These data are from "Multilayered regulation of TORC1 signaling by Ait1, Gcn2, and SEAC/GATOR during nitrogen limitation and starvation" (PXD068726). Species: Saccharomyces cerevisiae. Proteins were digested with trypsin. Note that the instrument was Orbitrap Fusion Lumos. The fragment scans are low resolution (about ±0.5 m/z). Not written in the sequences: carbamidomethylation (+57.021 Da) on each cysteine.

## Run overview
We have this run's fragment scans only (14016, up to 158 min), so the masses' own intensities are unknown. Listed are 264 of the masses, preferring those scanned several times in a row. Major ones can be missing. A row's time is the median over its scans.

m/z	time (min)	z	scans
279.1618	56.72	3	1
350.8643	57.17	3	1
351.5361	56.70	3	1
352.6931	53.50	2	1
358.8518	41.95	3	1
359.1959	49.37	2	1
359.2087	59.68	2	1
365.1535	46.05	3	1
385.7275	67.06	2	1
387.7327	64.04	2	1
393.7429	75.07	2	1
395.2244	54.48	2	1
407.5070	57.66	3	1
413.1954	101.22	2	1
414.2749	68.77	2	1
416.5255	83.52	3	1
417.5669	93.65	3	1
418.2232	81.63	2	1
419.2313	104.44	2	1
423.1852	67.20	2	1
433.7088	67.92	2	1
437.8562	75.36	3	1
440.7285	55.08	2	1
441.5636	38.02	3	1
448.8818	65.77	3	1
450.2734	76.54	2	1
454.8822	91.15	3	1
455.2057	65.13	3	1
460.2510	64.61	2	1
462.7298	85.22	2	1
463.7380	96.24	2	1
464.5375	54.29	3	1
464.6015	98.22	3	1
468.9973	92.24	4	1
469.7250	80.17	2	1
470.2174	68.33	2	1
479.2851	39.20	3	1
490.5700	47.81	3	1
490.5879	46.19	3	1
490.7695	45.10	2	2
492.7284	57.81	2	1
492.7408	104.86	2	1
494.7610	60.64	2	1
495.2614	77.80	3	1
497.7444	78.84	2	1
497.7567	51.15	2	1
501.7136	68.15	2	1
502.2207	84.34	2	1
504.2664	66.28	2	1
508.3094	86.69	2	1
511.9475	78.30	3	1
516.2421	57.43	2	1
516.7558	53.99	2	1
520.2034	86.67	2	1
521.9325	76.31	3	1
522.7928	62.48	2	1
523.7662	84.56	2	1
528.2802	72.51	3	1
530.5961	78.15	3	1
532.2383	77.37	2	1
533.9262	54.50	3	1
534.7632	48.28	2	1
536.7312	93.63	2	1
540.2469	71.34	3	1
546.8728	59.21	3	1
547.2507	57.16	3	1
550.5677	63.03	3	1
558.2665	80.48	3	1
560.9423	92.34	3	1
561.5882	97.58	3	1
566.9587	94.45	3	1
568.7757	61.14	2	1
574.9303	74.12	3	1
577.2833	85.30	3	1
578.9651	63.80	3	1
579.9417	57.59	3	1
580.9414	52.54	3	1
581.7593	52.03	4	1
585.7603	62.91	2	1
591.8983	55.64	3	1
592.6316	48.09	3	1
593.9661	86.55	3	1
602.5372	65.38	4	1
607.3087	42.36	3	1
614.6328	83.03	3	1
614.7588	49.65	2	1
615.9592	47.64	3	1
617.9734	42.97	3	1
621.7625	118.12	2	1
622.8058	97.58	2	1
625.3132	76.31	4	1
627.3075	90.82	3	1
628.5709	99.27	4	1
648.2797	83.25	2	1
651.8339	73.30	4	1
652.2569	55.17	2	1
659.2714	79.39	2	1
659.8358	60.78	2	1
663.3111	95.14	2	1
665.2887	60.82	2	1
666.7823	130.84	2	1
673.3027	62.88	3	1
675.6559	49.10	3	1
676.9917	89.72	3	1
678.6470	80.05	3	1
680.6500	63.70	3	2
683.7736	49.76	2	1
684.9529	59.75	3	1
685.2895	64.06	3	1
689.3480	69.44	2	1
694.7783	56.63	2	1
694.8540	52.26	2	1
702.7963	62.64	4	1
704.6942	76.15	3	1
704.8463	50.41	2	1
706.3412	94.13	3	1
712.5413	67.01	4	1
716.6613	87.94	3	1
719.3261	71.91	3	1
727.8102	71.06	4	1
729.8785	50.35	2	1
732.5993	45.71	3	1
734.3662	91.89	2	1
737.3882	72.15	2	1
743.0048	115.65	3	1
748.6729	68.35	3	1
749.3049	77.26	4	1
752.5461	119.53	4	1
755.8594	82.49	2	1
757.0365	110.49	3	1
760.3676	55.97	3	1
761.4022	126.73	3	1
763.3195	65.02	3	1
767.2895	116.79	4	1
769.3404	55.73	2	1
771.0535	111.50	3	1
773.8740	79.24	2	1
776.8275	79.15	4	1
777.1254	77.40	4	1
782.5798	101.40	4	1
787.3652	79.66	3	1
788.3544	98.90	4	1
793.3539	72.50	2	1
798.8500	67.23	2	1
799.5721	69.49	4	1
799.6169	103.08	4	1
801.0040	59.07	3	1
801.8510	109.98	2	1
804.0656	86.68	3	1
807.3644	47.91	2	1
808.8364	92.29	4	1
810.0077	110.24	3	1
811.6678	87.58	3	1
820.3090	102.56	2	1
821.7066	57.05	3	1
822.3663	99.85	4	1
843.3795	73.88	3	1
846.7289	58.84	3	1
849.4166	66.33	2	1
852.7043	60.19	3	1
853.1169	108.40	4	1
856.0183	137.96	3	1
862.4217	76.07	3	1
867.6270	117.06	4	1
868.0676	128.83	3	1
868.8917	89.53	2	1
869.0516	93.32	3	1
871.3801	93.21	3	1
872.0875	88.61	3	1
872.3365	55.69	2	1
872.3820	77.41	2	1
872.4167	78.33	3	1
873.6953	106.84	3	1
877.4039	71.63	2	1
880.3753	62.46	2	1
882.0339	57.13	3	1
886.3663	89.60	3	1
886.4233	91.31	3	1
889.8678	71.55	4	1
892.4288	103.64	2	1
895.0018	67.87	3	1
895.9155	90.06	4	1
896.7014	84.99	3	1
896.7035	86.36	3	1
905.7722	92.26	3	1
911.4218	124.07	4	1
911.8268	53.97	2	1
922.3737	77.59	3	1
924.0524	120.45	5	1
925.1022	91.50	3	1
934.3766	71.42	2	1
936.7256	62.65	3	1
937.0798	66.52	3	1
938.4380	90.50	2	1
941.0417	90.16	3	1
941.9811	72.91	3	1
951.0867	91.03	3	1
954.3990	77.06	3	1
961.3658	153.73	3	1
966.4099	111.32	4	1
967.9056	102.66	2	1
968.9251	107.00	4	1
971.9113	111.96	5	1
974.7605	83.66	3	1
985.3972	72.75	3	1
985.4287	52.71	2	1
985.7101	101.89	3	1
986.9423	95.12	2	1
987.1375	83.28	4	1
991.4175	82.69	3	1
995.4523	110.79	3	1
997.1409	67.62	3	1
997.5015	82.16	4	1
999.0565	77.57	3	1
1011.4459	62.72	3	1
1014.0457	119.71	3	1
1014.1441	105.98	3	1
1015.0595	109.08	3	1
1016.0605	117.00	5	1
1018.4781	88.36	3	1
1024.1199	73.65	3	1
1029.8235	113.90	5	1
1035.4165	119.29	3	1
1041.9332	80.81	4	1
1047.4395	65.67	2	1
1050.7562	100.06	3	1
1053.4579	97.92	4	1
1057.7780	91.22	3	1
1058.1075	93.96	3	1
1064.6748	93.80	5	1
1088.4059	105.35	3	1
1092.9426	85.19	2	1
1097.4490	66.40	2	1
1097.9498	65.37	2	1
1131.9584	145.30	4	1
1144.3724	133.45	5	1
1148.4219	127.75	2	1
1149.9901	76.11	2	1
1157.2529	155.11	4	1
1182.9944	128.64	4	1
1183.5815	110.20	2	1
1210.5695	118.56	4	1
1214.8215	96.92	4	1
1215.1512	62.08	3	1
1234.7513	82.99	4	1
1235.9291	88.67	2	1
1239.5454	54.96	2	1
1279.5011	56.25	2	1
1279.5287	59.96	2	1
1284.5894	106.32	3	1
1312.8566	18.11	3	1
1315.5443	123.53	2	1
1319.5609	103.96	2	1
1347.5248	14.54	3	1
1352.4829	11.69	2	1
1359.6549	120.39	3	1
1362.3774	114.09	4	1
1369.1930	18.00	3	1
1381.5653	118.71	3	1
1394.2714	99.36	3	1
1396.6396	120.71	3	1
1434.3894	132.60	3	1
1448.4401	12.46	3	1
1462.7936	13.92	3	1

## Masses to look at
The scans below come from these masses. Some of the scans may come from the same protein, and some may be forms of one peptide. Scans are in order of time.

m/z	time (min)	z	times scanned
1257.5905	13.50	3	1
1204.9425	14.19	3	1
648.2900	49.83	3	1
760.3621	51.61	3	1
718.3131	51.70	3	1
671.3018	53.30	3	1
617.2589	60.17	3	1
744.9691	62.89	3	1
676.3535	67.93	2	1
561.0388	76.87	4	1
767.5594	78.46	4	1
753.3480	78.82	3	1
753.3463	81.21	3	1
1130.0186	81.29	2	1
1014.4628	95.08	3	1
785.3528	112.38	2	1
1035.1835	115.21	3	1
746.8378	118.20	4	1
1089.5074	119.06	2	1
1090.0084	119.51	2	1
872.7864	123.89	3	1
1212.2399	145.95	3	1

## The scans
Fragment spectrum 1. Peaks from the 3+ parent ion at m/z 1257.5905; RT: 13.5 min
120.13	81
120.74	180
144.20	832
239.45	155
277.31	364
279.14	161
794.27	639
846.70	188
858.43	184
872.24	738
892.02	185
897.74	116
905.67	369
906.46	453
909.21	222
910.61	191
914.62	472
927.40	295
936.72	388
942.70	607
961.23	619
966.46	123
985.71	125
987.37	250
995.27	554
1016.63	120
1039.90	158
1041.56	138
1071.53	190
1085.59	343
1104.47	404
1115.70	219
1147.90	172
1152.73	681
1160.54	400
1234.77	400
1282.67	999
Peak labels: none
Candidates, best first: unassigned

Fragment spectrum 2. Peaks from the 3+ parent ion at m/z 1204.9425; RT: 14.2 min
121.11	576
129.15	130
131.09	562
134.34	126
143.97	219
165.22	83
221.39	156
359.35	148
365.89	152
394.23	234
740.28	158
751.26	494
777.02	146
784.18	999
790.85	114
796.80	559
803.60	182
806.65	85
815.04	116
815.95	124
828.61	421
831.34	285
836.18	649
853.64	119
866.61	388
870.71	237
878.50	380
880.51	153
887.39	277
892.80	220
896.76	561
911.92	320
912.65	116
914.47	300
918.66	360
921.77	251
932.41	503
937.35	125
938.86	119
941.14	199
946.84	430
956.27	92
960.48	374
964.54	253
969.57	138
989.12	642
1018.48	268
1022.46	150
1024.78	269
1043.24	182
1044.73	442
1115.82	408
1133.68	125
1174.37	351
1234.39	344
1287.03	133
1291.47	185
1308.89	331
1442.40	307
Peak labels: none
Candidates, best first: unidentified

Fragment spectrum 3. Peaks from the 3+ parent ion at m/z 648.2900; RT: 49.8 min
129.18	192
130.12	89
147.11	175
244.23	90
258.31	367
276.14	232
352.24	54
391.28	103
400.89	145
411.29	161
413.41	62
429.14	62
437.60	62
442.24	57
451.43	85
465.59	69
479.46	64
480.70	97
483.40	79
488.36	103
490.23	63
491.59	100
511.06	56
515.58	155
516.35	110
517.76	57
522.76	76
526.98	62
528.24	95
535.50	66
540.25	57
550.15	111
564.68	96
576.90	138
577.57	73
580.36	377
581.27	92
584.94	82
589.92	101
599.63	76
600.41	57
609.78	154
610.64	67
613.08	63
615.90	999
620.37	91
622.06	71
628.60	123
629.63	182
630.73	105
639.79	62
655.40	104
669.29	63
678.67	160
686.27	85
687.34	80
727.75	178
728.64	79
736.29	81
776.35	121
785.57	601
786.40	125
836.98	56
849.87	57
Peak labels: 615.90 parent-H3PO4 3+; 785.57 b14-H3PO4 2+; 580.36 b10-H3PO4 2+; 276.14 y2; 129.18 a1 or y1-H2O; 629.63 b10 2+; 727.75 b12 2+ or b13-H3PO4 2+; 147.11 y1; 400.89 b7-H3PO4 2+; 391.28 y3; 564.68 b9 2+; 620.37 b10-H2O 2+; 451.43 b8-H3PO4 2+; 686.27 y6; 490.23 y4; 849.87 b15-H3PO4 2+
Candidates, best first: {"RS[Phospho]RDSESTEEPVVDEK": "probable, 90%", "RSRDSES[Phospho]TEEPVVDEK": "outside chance, 5%"}

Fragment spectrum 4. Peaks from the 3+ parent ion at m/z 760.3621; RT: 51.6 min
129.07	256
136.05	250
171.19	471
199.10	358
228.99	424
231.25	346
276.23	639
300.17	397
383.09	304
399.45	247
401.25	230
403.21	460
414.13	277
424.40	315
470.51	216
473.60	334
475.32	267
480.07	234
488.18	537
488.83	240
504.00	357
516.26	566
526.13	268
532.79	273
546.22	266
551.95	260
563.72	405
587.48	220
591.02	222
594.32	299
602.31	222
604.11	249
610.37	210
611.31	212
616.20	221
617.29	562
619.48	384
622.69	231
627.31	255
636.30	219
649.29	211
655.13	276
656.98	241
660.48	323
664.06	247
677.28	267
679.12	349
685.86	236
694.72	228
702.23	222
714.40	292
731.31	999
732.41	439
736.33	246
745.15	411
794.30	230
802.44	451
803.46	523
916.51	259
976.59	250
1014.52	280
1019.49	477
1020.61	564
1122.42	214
Peak labels: 731.31 y6; 516.26 y4; 617.29 y5; 403.21 y3; 802.44 y7; 732.41 y6 iso1; 916.51 y8; 736.33 b7; 649.29 y12-H2O 2+
Candidates, best first: {"ATPHNNTIN[Deamidated]GNNNNANTINNR": "outside chance, 25%", "ATPHNNTINGNNN[Deamidated]NANTINNR": "outside chance, 25%", "ATPHNNTINGNN[Deamidated]NNANTINNR": "outside chance, 10%", "ATPHNNTINGN[Deamidated]NNNANTINNR": "outside chance, 10%"}

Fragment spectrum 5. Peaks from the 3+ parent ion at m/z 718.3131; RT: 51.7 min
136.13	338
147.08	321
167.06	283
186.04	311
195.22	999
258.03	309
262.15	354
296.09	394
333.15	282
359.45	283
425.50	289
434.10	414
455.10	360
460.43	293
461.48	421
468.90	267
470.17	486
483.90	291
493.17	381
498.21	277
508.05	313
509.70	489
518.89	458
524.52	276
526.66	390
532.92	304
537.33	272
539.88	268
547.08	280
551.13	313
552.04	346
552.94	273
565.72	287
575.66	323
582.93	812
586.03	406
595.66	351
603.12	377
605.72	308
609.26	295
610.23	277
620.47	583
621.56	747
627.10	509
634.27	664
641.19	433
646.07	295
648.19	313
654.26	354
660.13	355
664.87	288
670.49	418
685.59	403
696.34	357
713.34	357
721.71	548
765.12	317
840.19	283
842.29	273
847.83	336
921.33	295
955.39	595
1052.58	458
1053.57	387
Peak labels: 195.22 b2; 955.39 y8; 470.17 y4 or b5; 1052.58 y9; 685.59 parent-H3PO4 3+; 296.09 b3; 526.66 y9 2+; 1053.57 y9 iso1; 713.34 y6; 262.15 y2; 136.13 immonium Y; 551.13 b10 2+ or b11-H3PO4 2+; 460.43 b9 2+ or y11-H2O 3+; 167.06 a2 or y3 2+; 333.15 y3; 524.52 y13 3+; 842.29 y14 2+ or b15 2+
Candidates, best first: {"GHTSSISSYT[Phospho]PNQNEHASR": "uncertain, 40%", "GHTSSISSY[Phospho]TPNQNEHASR": "outside chance, 25%", "GHTSSISS[Phospho]YTPNQNEHASR": "outside chance, 10%", "GHTSSIS[Phospho]SYTPNQNEHASR": "outside chance, 5%"}

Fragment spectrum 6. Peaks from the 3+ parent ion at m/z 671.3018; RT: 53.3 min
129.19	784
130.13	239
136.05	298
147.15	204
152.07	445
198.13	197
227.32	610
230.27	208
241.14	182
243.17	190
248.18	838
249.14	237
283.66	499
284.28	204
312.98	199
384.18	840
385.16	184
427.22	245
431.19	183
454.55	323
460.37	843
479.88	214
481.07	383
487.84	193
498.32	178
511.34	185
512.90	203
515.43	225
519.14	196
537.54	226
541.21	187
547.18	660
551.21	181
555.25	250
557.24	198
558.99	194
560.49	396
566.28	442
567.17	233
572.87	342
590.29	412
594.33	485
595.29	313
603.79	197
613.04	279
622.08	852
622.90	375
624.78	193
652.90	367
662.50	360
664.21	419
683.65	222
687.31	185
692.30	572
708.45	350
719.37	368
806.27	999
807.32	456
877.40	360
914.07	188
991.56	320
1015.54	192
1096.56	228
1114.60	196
Peak labels: 806.27 y8; 460.37 y4; 384.18 b4-H3PO4; 248.18 y2; 129.19 a1 or y1-H2O; 547.18 y5; 692.30 b6; 594.33 b6-H3PO4; 807.32 y8 iso1; 719.37 y7; 662.50 y6; 877.40 y9; 708.45 b7-H3PO4 or y14-H2O 2+; 454.55 b8 2+; 991.56 y10; 555.25 b11-H3PO4 2+; 147.15 y1; 603.79 y12 2+ or b11 2+; 519.14 b10-H3PO4 2+; 511.34 b9 2+; 385.16 b4-H3PO4 iso1; 241.14 b5-H3PO4 2+; 551.21 a5
Candidates, best first: {"RSAS[Phospho]PINTNNASGDSPDTK": "favoured, 80%", "RS[Phospho]ASPINTNNASGDSPDTK": "outside chance, 15%"}

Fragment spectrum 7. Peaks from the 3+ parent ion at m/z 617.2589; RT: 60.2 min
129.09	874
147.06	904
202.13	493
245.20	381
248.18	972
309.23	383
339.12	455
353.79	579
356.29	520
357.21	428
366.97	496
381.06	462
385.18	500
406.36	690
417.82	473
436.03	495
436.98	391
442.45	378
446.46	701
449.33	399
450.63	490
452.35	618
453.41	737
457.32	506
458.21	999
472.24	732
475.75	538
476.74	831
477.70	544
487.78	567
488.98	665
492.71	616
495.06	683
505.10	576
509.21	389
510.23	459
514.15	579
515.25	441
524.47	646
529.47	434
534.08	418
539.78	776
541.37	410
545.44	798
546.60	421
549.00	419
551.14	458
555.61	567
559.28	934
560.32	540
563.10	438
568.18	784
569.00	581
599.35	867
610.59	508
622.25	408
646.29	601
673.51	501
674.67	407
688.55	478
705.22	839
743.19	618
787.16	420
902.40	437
Peak labels: 147.06 y1
Candidates, best first: {"KSDSGTNDDKGGAS[Phospho]TSDK": "outside chance, 30%", "KSDSGTNDDKGGASTS[Phospho]DK": "outside chance, 10%", "KSDSGTNDDKGGAST[Phospho]SDK": "outside chance, 10%", "RSTSMES[Phospho]ANTPNMDTK": "outside chance, 10%"}

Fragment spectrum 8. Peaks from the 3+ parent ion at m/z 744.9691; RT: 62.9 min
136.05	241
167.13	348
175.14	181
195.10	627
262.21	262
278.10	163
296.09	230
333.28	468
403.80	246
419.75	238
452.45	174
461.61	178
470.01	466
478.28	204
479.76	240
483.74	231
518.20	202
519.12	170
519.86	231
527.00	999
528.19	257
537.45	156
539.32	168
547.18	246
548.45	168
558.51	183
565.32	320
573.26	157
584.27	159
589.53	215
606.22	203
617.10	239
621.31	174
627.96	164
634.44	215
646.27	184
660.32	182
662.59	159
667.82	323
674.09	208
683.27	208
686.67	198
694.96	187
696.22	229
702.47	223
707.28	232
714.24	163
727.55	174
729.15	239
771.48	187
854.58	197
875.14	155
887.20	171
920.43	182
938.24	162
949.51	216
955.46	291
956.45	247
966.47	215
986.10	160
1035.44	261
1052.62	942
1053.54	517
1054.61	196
Peak labels: 527.00 y9 2+; 1052.62 y9; 195.10 b2; 1053.54 y9 iso1; 333.28 y3; 470.01 y4; 167.13 a2; 565.32 b6-H3PO4; 955.46 y8; 262.21 y2; 136.05 immonium Y; 296.09 b3; 478.28 y8 2+; 920.43 y16-H3PO4 2+; 175.14 y1; 278.10 b3-H2O
Candidates, best first: {"GHTS[Phospho]SISSYT[Phospho]PNQNEHASR": "outside chance, 20%", "GHTSS[Phospho]ISSYT[Phospho]PNQNEHASR": "outside chance, 15%", "GHTS[Phospho]SIS[Phospho]SYTPNQNEHASR": "outside chance, 10%", "GHTSS[Phospho]IS[Phospho]SYTPNQNEHASR": "outside chance, 10%"}

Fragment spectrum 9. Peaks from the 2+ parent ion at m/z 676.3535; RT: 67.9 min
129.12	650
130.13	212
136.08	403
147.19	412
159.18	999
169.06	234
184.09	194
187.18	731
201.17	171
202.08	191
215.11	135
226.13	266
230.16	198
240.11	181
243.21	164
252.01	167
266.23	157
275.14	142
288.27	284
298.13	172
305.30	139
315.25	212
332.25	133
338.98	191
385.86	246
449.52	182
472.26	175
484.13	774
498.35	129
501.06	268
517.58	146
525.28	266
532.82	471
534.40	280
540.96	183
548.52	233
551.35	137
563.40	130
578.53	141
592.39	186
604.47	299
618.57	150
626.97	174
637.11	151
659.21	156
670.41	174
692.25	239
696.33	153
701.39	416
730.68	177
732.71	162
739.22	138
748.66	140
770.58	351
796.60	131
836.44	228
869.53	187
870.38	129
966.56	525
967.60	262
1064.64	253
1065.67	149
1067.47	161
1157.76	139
Peak labels: 159.18 a2; 484.13 y9-H3PO4 2+ or y8 2+; 187.18 b2; 129.12 y1-H2O; 966.56 y9-H3PO4; 532.82 y9 2+; 701.39 y6; 147.19 y1; 770.58 y7-H3PO4; 604.47 y5; 288.27 b3; 534.40 y10-H3PO4 2+; 967.60 y8; 1064.64 y9; 869.53 y8-H3PO4; 1065.67 y9 iso1; 275.14 y2; 870.38 y8-H3PO4 iso1
Candidates, best first: {"SVTPVS[Phospho]PSIEKK": "secure, 99%"}

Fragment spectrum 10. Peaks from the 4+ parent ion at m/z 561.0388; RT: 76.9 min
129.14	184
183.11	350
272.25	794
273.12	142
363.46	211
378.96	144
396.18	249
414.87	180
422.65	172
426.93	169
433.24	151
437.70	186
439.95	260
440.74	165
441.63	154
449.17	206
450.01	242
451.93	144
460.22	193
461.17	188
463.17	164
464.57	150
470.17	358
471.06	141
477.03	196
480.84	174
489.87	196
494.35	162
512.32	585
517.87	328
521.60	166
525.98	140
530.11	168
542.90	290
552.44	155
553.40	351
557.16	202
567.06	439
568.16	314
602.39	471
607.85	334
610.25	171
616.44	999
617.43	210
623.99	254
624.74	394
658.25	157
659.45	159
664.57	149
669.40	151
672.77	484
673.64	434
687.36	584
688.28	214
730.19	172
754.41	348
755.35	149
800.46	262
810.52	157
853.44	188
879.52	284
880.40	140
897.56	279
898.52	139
Peak labels: 616.44 b11 2+; 272.25 y2; 687.36 y6; 672.77 b12 2+ or b13-H3PO4 2+; 567.06 b10 2+; 470.17 b8 2+; 517.87 b10-H3PO4 2+; 897.56 y8; 800.46 y7; 623.99 b12-H3PO4 2+; 688.28 y6 iso1; 669.40 y6-H2O; 898.52 y8 iso1
Candidates, best first: {"KGSNNS[Phospho]NRPPVIPLGTQEPR": "uncertain, 55%", "KGS[Phospho]NNSNRPPVIPLGTQEPR": "uncertain, 45%"}

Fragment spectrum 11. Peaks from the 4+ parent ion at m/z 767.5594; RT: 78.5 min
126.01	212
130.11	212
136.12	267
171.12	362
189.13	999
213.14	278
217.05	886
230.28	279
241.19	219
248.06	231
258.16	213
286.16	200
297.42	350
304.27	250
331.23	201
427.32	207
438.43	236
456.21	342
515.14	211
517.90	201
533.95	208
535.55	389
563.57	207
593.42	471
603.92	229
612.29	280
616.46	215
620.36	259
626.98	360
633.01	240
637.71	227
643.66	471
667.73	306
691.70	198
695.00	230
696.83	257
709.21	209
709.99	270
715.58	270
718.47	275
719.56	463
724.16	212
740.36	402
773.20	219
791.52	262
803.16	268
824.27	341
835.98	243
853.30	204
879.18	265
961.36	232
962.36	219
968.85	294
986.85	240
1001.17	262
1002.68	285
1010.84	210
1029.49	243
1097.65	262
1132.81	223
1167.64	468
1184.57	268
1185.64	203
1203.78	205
Peak labels: 189.13 a2; 217.05 b2; 643.66 y11 2+; 593.42 y5; 1167.64 y20-H3PO4 2+; 740.36 y6; 297.42 y5 2+; 456.21 y4; 1184.57 y10; 136.12 immonium Y; 1097.65 y9; 304.27 b3; 130.11 y1-NH3; 427.32 y7 2+; 853.30 y7; 1185.64 y10 iso1; 286.16 b3-H2O
Candidates, best first: {"SESCTAADERSYS[Phospho]EETSEDIFHGHDK": "outside chance, 35%", "SESCTAADERS[Phospho]YSEETSEDIFHGHDK": "outside chance, 30%", "SESCTAADERSY[Phospho]SEETSEDIFHGHDK": "outside chance, 10%", "SES[Phospho]CTAADERSYSEETSEDIFHGHDK": "outside chance, 5%"}

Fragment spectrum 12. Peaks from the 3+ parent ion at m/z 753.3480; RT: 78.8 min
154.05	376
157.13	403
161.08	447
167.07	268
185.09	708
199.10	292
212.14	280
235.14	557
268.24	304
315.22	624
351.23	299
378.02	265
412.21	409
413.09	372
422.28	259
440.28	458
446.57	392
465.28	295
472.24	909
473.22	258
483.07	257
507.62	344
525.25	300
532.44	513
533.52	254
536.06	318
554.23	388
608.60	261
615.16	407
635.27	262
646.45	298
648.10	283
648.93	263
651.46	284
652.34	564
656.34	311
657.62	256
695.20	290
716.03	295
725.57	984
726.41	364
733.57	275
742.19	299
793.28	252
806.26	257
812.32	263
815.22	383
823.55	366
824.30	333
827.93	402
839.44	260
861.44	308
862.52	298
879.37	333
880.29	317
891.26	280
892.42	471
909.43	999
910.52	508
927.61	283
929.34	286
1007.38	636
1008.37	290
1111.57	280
Peak labels: 725.57 b8 or y7-H3PO4; 472.24 y4; 1007.38 y9; 161.08 a2; 157.13 y1-H2O; 823.55 y7; 1008.37 y9 iso1; 839.44 b9; 473.22 y4 iso1
Candidates, best first: {"TSPSPTGPNPNNSPSPSS[Phospho]PISR": "favoured, 75%", "TSPSPTGPNPNNSPSPS[Phospho]SPISR": "outside chance, 10%"}

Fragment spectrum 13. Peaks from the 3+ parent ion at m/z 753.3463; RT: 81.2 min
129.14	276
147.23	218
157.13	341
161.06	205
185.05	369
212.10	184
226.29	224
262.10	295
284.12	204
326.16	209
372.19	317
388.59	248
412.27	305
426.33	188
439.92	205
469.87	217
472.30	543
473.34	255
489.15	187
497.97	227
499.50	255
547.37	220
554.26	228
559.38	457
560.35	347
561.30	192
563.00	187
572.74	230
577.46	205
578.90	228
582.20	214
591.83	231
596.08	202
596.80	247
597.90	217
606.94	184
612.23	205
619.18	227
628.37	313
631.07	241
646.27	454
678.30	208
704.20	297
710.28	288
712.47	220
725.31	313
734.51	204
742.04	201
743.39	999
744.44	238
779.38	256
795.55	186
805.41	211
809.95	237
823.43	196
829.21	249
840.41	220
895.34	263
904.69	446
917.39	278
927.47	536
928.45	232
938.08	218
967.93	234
Peak labels: 743.39 y7; 472.30 y4; 927.47 y9; 559.38 y5; 646.27 y6; 157.13 y1-H2O; 372.19 y7 2+; 725.31 b8; 628.37 b7; 262.10 y2; 710.28 y13 2+; 895.34 y17 2+; 744.44 y7 iso1; 928.45 y9 iso1; 938.08 y19-H3PO4 2+; 161.06 a2; 795.55 y16-H3PO4 2+
Candidates, best first: {"TSPSPTGPNPNNS[Phospho]PSPSSPISR": "probable, 90%"}

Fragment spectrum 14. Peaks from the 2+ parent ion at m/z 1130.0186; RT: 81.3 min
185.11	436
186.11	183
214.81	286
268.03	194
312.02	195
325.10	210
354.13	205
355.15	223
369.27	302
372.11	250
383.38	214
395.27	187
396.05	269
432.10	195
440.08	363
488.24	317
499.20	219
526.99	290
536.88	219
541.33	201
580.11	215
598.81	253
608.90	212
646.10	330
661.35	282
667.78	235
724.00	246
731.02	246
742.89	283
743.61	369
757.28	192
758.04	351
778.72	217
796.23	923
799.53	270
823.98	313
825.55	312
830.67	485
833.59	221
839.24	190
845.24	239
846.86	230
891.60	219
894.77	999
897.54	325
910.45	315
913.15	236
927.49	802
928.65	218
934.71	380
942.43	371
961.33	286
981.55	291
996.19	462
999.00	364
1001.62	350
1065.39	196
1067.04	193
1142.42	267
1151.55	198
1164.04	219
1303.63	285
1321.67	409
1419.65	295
Peak labels: 894.77 y17 2+ or y18-H3PO4 2+; 927.49 y9; 830.67 y8; 1321.67 y13-H3PO4; 743.61 y7; 646.10 y6; 1419.65 y13; 355.15 b4-H2O; 928.65 y9 iso1; 541.33 y5-H2O; 268.03 b3-H2O; 839.24 b9
Candidates, best first: {"TSPSPTGPNPNNS[Phospho]PSPSSPISR picked at isotope +1": "probable, 85%"}

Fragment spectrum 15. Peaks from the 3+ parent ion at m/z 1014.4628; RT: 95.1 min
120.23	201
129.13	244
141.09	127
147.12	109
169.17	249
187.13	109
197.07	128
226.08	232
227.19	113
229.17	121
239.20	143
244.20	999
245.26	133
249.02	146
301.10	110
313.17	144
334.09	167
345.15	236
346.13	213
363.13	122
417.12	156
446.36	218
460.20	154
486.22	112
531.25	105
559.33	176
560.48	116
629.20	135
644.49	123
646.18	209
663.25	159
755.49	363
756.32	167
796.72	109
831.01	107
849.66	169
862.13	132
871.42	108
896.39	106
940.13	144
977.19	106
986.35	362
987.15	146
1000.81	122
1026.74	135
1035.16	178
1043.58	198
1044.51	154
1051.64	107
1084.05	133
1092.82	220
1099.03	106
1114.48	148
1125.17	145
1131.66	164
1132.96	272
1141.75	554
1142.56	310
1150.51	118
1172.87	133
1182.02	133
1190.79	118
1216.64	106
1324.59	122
Peak labels: 244.20 y2; 1141.75 y20 2+; 755.49 y7; 129.13 y1-H2O; 345.15 y3; 446.36 y4; 1035.16 y18 2+; 559.33 y5; 756.32 y7 iso1; 334.09 b3; 663.25 b6; 417.12 b4-H2O; 147.12 y1; 187.13 b2; 1051.64 b19-H2O 2+; 531.25 b5-H2O
Candidates, best first: {"ADFTNNPVNGYNESDHGRMS[Phospho]PVLTTPK": "favoured, 70%", "ADFTNNPVNGYNES[Phospho]DHGRMSPVLTTPK": "outside chance, 15%"}

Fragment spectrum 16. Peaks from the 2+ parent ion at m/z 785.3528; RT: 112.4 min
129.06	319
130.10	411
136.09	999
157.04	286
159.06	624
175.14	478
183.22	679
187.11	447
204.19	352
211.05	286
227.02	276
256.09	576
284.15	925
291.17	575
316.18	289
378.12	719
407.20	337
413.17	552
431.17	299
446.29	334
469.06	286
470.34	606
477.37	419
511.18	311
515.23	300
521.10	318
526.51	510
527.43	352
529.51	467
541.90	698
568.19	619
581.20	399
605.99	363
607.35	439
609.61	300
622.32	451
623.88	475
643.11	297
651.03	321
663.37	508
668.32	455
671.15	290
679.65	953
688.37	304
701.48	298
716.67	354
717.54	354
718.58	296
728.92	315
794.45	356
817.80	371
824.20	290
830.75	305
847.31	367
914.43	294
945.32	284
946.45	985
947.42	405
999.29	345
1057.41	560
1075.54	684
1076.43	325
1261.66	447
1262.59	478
Peak labels: 946.45 y10-H3PO4; 378.12 y4; 1075.54 y11-H3PO4; 183.22 a2; 159.06 immonium W; 291.17 y3; 663.37 y7; 1261.66 y12-H3PO4; 607.35 b5-H2O; 477.37 y5; 947.42 y10-H3PO4 iso1; 847.31 y9-H3PO4; 204.19 y2; 1076.43 y11-H3PO4 iso1; 129.06 y1-H2O; 728.92 y13 2+; 211.05 b2; 945.32 y9
Candidates, best first: {"LPWEVS[Phospho]DGEVSSGK": "secure, 99%"}

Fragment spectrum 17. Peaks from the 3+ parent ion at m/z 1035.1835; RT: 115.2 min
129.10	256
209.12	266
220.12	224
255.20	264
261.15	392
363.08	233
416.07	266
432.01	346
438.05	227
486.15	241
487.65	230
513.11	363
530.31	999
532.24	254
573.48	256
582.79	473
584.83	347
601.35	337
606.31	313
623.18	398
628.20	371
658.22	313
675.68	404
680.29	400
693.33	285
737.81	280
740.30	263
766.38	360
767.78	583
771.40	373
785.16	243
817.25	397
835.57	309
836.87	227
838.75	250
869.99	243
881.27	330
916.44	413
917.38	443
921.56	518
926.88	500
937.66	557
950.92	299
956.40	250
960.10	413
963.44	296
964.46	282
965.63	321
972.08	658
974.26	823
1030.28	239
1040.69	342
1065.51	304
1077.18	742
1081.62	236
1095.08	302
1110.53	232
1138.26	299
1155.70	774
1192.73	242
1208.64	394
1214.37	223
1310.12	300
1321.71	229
Peak labels: 530.31 y5; 974.26 y18 2+; 1155.70 b11; 675.68 b13 2+; 817.25 b16 2+; 261.15 y2; 771.40 b7; 601.35 b5; 658.22 b6; 209.12 b2; 129.10 y1-H2O; 1321.71 a13; 438.05 b4; 1214.37 y23-H2O 2+
Candidates, best first: {"HATQYGLNNGVPPVSPY[Phospho]GQATINLPTANK picked at isotope +1": "outside chance, 35%", "HATQYGLNNGVPPVS[Phospho]PYGQATINLPTANK picked at isotope +1": "outside chance, 25%", "HATQYGLNNGVPPVSPYGQAT[Phospho]INLPTANK picked at isotope +1": "outside chance, 25%"}

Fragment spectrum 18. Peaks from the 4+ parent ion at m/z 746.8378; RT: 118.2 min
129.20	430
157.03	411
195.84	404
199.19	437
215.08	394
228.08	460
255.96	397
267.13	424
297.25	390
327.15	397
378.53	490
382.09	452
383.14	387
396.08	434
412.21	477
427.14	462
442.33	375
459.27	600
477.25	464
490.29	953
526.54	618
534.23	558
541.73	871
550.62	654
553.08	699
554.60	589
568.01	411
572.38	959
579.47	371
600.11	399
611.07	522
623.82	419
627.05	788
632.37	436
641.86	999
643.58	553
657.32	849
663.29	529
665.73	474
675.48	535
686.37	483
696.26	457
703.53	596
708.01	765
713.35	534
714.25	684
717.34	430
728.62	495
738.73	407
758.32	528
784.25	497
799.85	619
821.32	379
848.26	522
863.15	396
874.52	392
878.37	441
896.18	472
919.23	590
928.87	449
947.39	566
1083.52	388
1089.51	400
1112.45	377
Peak labels: 713.35 b6; 663.29 y7; 784.25 b7; 477.25 y5; 382.09 b3; 267.13 b2
Candidates, best first: {"HEDLFAAS[Phospho]GNDEKLPWEVSDGEVSSGK picked at isotope +1": "uncertain, 55%", "HEDLFAASGNDEKLPWEVS[Phospho]DGEVSSGK picked at isotope +1": "outside chance, 25%"}

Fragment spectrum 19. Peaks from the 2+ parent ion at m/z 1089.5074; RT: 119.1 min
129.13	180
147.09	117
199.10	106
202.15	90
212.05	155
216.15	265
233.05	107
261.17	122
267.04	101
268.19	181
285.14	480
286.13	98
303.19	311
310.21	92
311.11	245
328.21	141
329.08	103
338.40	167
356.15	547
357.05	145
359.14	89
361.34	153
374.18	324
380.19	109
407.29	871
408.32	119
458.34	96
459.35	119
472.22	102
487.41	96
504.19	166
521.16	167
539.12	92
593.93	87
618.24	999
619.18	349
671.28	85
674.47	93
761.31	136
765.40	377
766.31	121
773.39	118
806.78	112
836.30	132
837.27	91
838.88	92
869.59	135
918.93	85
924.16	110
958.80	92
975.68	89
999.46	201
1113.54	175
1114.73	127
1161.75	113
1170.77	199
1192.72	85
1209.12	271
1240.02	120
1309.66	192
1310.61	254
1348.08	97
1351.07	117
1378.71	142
Peak labels: 618.24 y5; 407.29 y3; 356.15 b4-H2O; 285.14 b3-H2O; 765.40 y6; 619.18 y5 iso1; 374.18 b4; 303.19 b3; 216.15 b2; 999.46 y8; 1309.66 y11; 129.13 y1-H2O; 1113.54 y9; 521.16 y4; 1378.71 y12-H3PO4; 836.30 y7; 1114.73 y9 iso1; 766.31 y6 iso1; 459.35 a5; 408.32 y3 iso1; 147.09 y1; 199.10 b2-NH3; 310.21 y2; 837.27 y7 iso1
Candidates, best first: {"TNSAISQS[Phospho]PVNYAFPNPYK": "probable, 95%", "TNSAIS[Phospho]QSPVNYAFPNPYK": "outside chance, 5%"}

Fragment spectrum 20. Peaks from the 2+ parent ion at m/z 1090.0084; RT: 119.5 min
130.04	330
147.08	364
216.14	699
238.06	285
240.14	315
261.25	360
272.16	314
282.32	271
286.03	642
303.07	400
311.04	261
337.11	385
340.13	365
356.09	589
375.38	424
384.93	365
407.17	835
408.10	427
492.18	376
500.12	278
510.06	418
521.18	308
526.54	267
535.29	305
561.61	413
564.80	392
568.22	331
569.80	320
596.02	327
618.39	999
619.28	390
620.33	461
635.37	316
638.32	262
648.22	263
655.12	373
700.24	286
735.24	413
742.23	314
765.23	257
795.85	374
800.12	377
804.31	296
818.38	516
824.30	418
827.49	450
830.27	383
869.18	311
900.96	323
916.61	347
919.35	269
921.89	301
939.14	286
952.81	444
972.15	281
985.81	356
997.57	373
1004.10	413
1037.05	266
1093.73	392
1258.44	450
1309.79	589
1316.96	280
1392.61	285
Peak labels: 618.39 y5; 407.17 y3; 216.14 b2; 356.09 b4-H2O; 1309.79 y11; 818.38 y7-H2O; 303.07 b3; 619.28 y5 iso1; 147.08 y1; 869.18 b8; 521.18 y4; 765.23 b7-NH3 or y6
Candidates, best first: {"TNSAIS[Phospho]QSPVNYAFPNPYK picked at isotope +1": "uncertain, 45%", "TNSAISQS[Phospho]PVNYAFPNPYK picked at isotope +1": "uncertain, 40%"}

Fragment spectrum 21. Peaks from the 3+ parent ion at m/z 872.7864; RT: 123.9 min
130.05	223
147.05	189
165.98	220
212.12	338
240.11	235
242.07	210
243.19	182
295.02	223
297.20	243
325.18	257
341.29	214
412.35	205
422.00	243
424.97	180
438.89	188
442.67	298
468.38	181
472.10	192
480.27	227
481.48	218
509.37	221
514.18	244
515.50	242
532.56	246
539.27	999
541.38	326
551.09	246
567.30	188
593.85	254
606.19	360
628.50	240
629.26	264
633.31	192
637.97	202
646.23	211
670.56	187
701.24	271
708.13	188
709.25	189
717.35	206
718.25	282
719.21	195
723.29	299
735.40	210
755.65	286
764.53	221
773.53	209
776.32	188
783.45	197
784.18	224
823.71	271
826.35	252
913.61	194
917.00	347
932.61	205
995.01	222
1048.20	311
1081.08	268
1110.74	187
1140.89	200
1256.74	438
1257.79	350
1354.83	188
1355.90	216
Peak labels: 539.27 y5; 629.26 y12-H3PO4 2+ or y11 2+; 509.37 b6-H3PO4; 764.53 y7; 1355.90 y13-H3PO4; 932.61 y9-H3PO4; 412.35 b5-H3PO4; 913.61 y8-H2O; 147.05 y1; 1354.83 y12
Candidates, best first: {"TGLGT[Phospho]PNQQVSVPNIVS[Phospho]PKPPVVK": "favoured, 75%", "T[Phospho]GLGTPNQQVSVPNIVS[Phospho]PKPPVVK": "outside chance, 10%"}

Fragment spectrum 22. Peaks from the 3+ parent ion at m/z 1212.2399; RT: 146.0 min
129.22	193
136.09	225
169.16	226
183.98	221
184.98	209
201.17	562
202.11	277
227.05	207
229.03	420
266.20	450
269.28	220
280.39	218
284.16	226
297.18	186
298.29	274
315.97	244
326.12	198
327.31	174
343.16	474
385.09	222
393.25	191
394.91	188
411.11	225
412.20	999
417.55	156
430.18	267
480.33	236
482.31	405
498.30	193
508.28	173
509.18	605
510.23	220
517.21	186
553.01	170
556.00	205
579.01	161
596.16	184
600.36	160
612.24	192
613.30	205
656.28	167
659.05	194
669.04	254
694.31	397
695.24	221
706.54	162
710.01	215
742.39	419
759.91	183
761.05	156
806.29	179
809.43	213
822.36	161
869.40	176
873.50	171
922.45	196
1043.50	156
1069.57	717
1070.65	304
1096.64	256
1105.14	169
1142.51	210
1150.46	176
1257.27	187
Peak labels: 412.20 y3; 1069.57 y9; 509.18 y4; 201.17 a2; 343.16 b3; 266.20 y2-H2O; 229.03 b2; 694.31 y6; 1070.65 y9 iso1; 430.18 b4; 284.16 y2; 695.24 y6 iso1; 510.23 y4 iso1; 809.43 y7 or b8-NH3; 1142.51 y20-H3PO4 2+; 326.12 b3-NH3; 922.45 y8; 1105.14 b20 2+; 656.28 y11 2+
Candidates, best first: {"DLNSLPSVTDLPEM[Oxidation]DSTT[Phospho]PVNEIFLDGQPQHK picked at isotope +1": "uncertain, 60%", "DLNSLPSVTDLPEM[Oxidation]DST[Phospho]TPVNEIFLDGQPQHK picked at isotope +1": "outside chance, 15%", "DLNSLPSVTDLPEM[Oxidation]DS[Phospho]TTPVNEIFLDGQPQHK picked at isotope +1": "outside chance, 10%"}

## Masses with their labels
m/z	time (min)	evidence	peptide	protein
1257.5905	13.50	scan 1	unknown	-
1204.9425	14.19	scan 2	unknown	-
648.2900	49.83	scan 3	RS[Phospho]RDSESTEEPVVDEK (site uncertain)	HAS1
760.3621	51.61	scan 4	ATPHNNTIN[Deamidated]GNNNNANTINNR (only a guess)	MOB1, if the peptide is right
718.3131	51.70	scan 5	GHTSSISSYT[Phospho]PNQNEHASR (site uncertain)	SEC16
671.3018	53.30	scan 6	RSAS[Phospho]PINTNNASGDSPDTK (site uncertain)	OAF1
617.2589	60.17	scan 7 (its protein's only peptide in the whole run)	KSDSGTNDDKGGAS[Phospho]TSDK (only a guess)	SLK19, if the peptide is right (rests on one peptide)
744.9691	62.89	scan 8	GHTS[Phospho]SISSYT[Phospho]PNQNEHASR (only a guess)	SEC16, if the peptide is right
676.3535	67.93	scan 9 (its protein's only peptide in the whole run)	SVTPVS[Phospho]PSIEKK	YNG2 (rests on one peptide)
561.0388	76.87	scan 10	KGSNNS[Phospho]NRPPVIPLGTQEPR (site uncertain)	SEC16
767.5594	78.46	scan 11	SESCTAADERSYS[Phospho]EETSEDIFHGHDK (only a guess)	SEC16, if the peptide is right
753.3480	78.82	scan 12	TSPSPTGPNPNNSPSPSS[Phospho]PISR (site uncertain)	SEC16
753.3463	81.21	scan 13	TSPSPTGPNPNNS[Phospho]PSPSSPISR	SEC16
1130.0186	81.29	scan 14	TSPSPTGPNPNNS[Phospho]PSPSSPISR picked at isotope +1	SEC16
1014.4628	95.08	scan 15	ADFTNNPVNGYNESDHGRMS[Phospho]PVLTTPK (site uncertain)	MOB1
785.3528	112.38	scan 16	LPWEVS[Phospho]DGEVSSGK	SEC16
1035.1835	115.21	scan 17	HATQYGLNNGVPPVSPY[Phospho]GQATINLPTANK picked at isotope +1 (site uncertain)	SEC16
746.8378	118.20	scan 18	HEDLFAAS[Phospho]GNDEKLPWEVSDGEVSSGK picked at isotope +1 (uncertain)	SEC16, if the peptide is right
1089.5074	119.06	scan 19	TNSAISQS[Phospho]PVNYAFPNPYK (site uncertain)	SEC16
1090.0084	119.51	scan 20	TNSAIS[Phospho]QSPVNYAFPNPYK picked at isotope +1 (site uncertain)	SEC16
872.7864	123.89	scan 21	TGLGT[Phospho]PNQQVSVPNIVS[Phospho]PKPPVVK (site uncertain)	SEC16
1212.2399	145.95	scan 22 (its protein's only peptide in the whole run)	DLNSLPSVTDLPEM[Oxidation]DSTT[Phospho]PVNEIFLDGQPQHK picked at isotope +1 (site uncertain)	BCK2 (rests on one peptide)

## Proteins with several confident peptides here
- Scans 5, 10, 12, 13, 14, 16, 17, 19, 20 and 21: 7 peptides of COPII coat assembly protein SEC16 (SEC16, P48415). These scans cover residues 478-491, 591-614, 676-695, 699-717, 773-801, 837-855 and 2127-2148 of its 2195 residues. Scans 8, 11 and 18 may belong here too.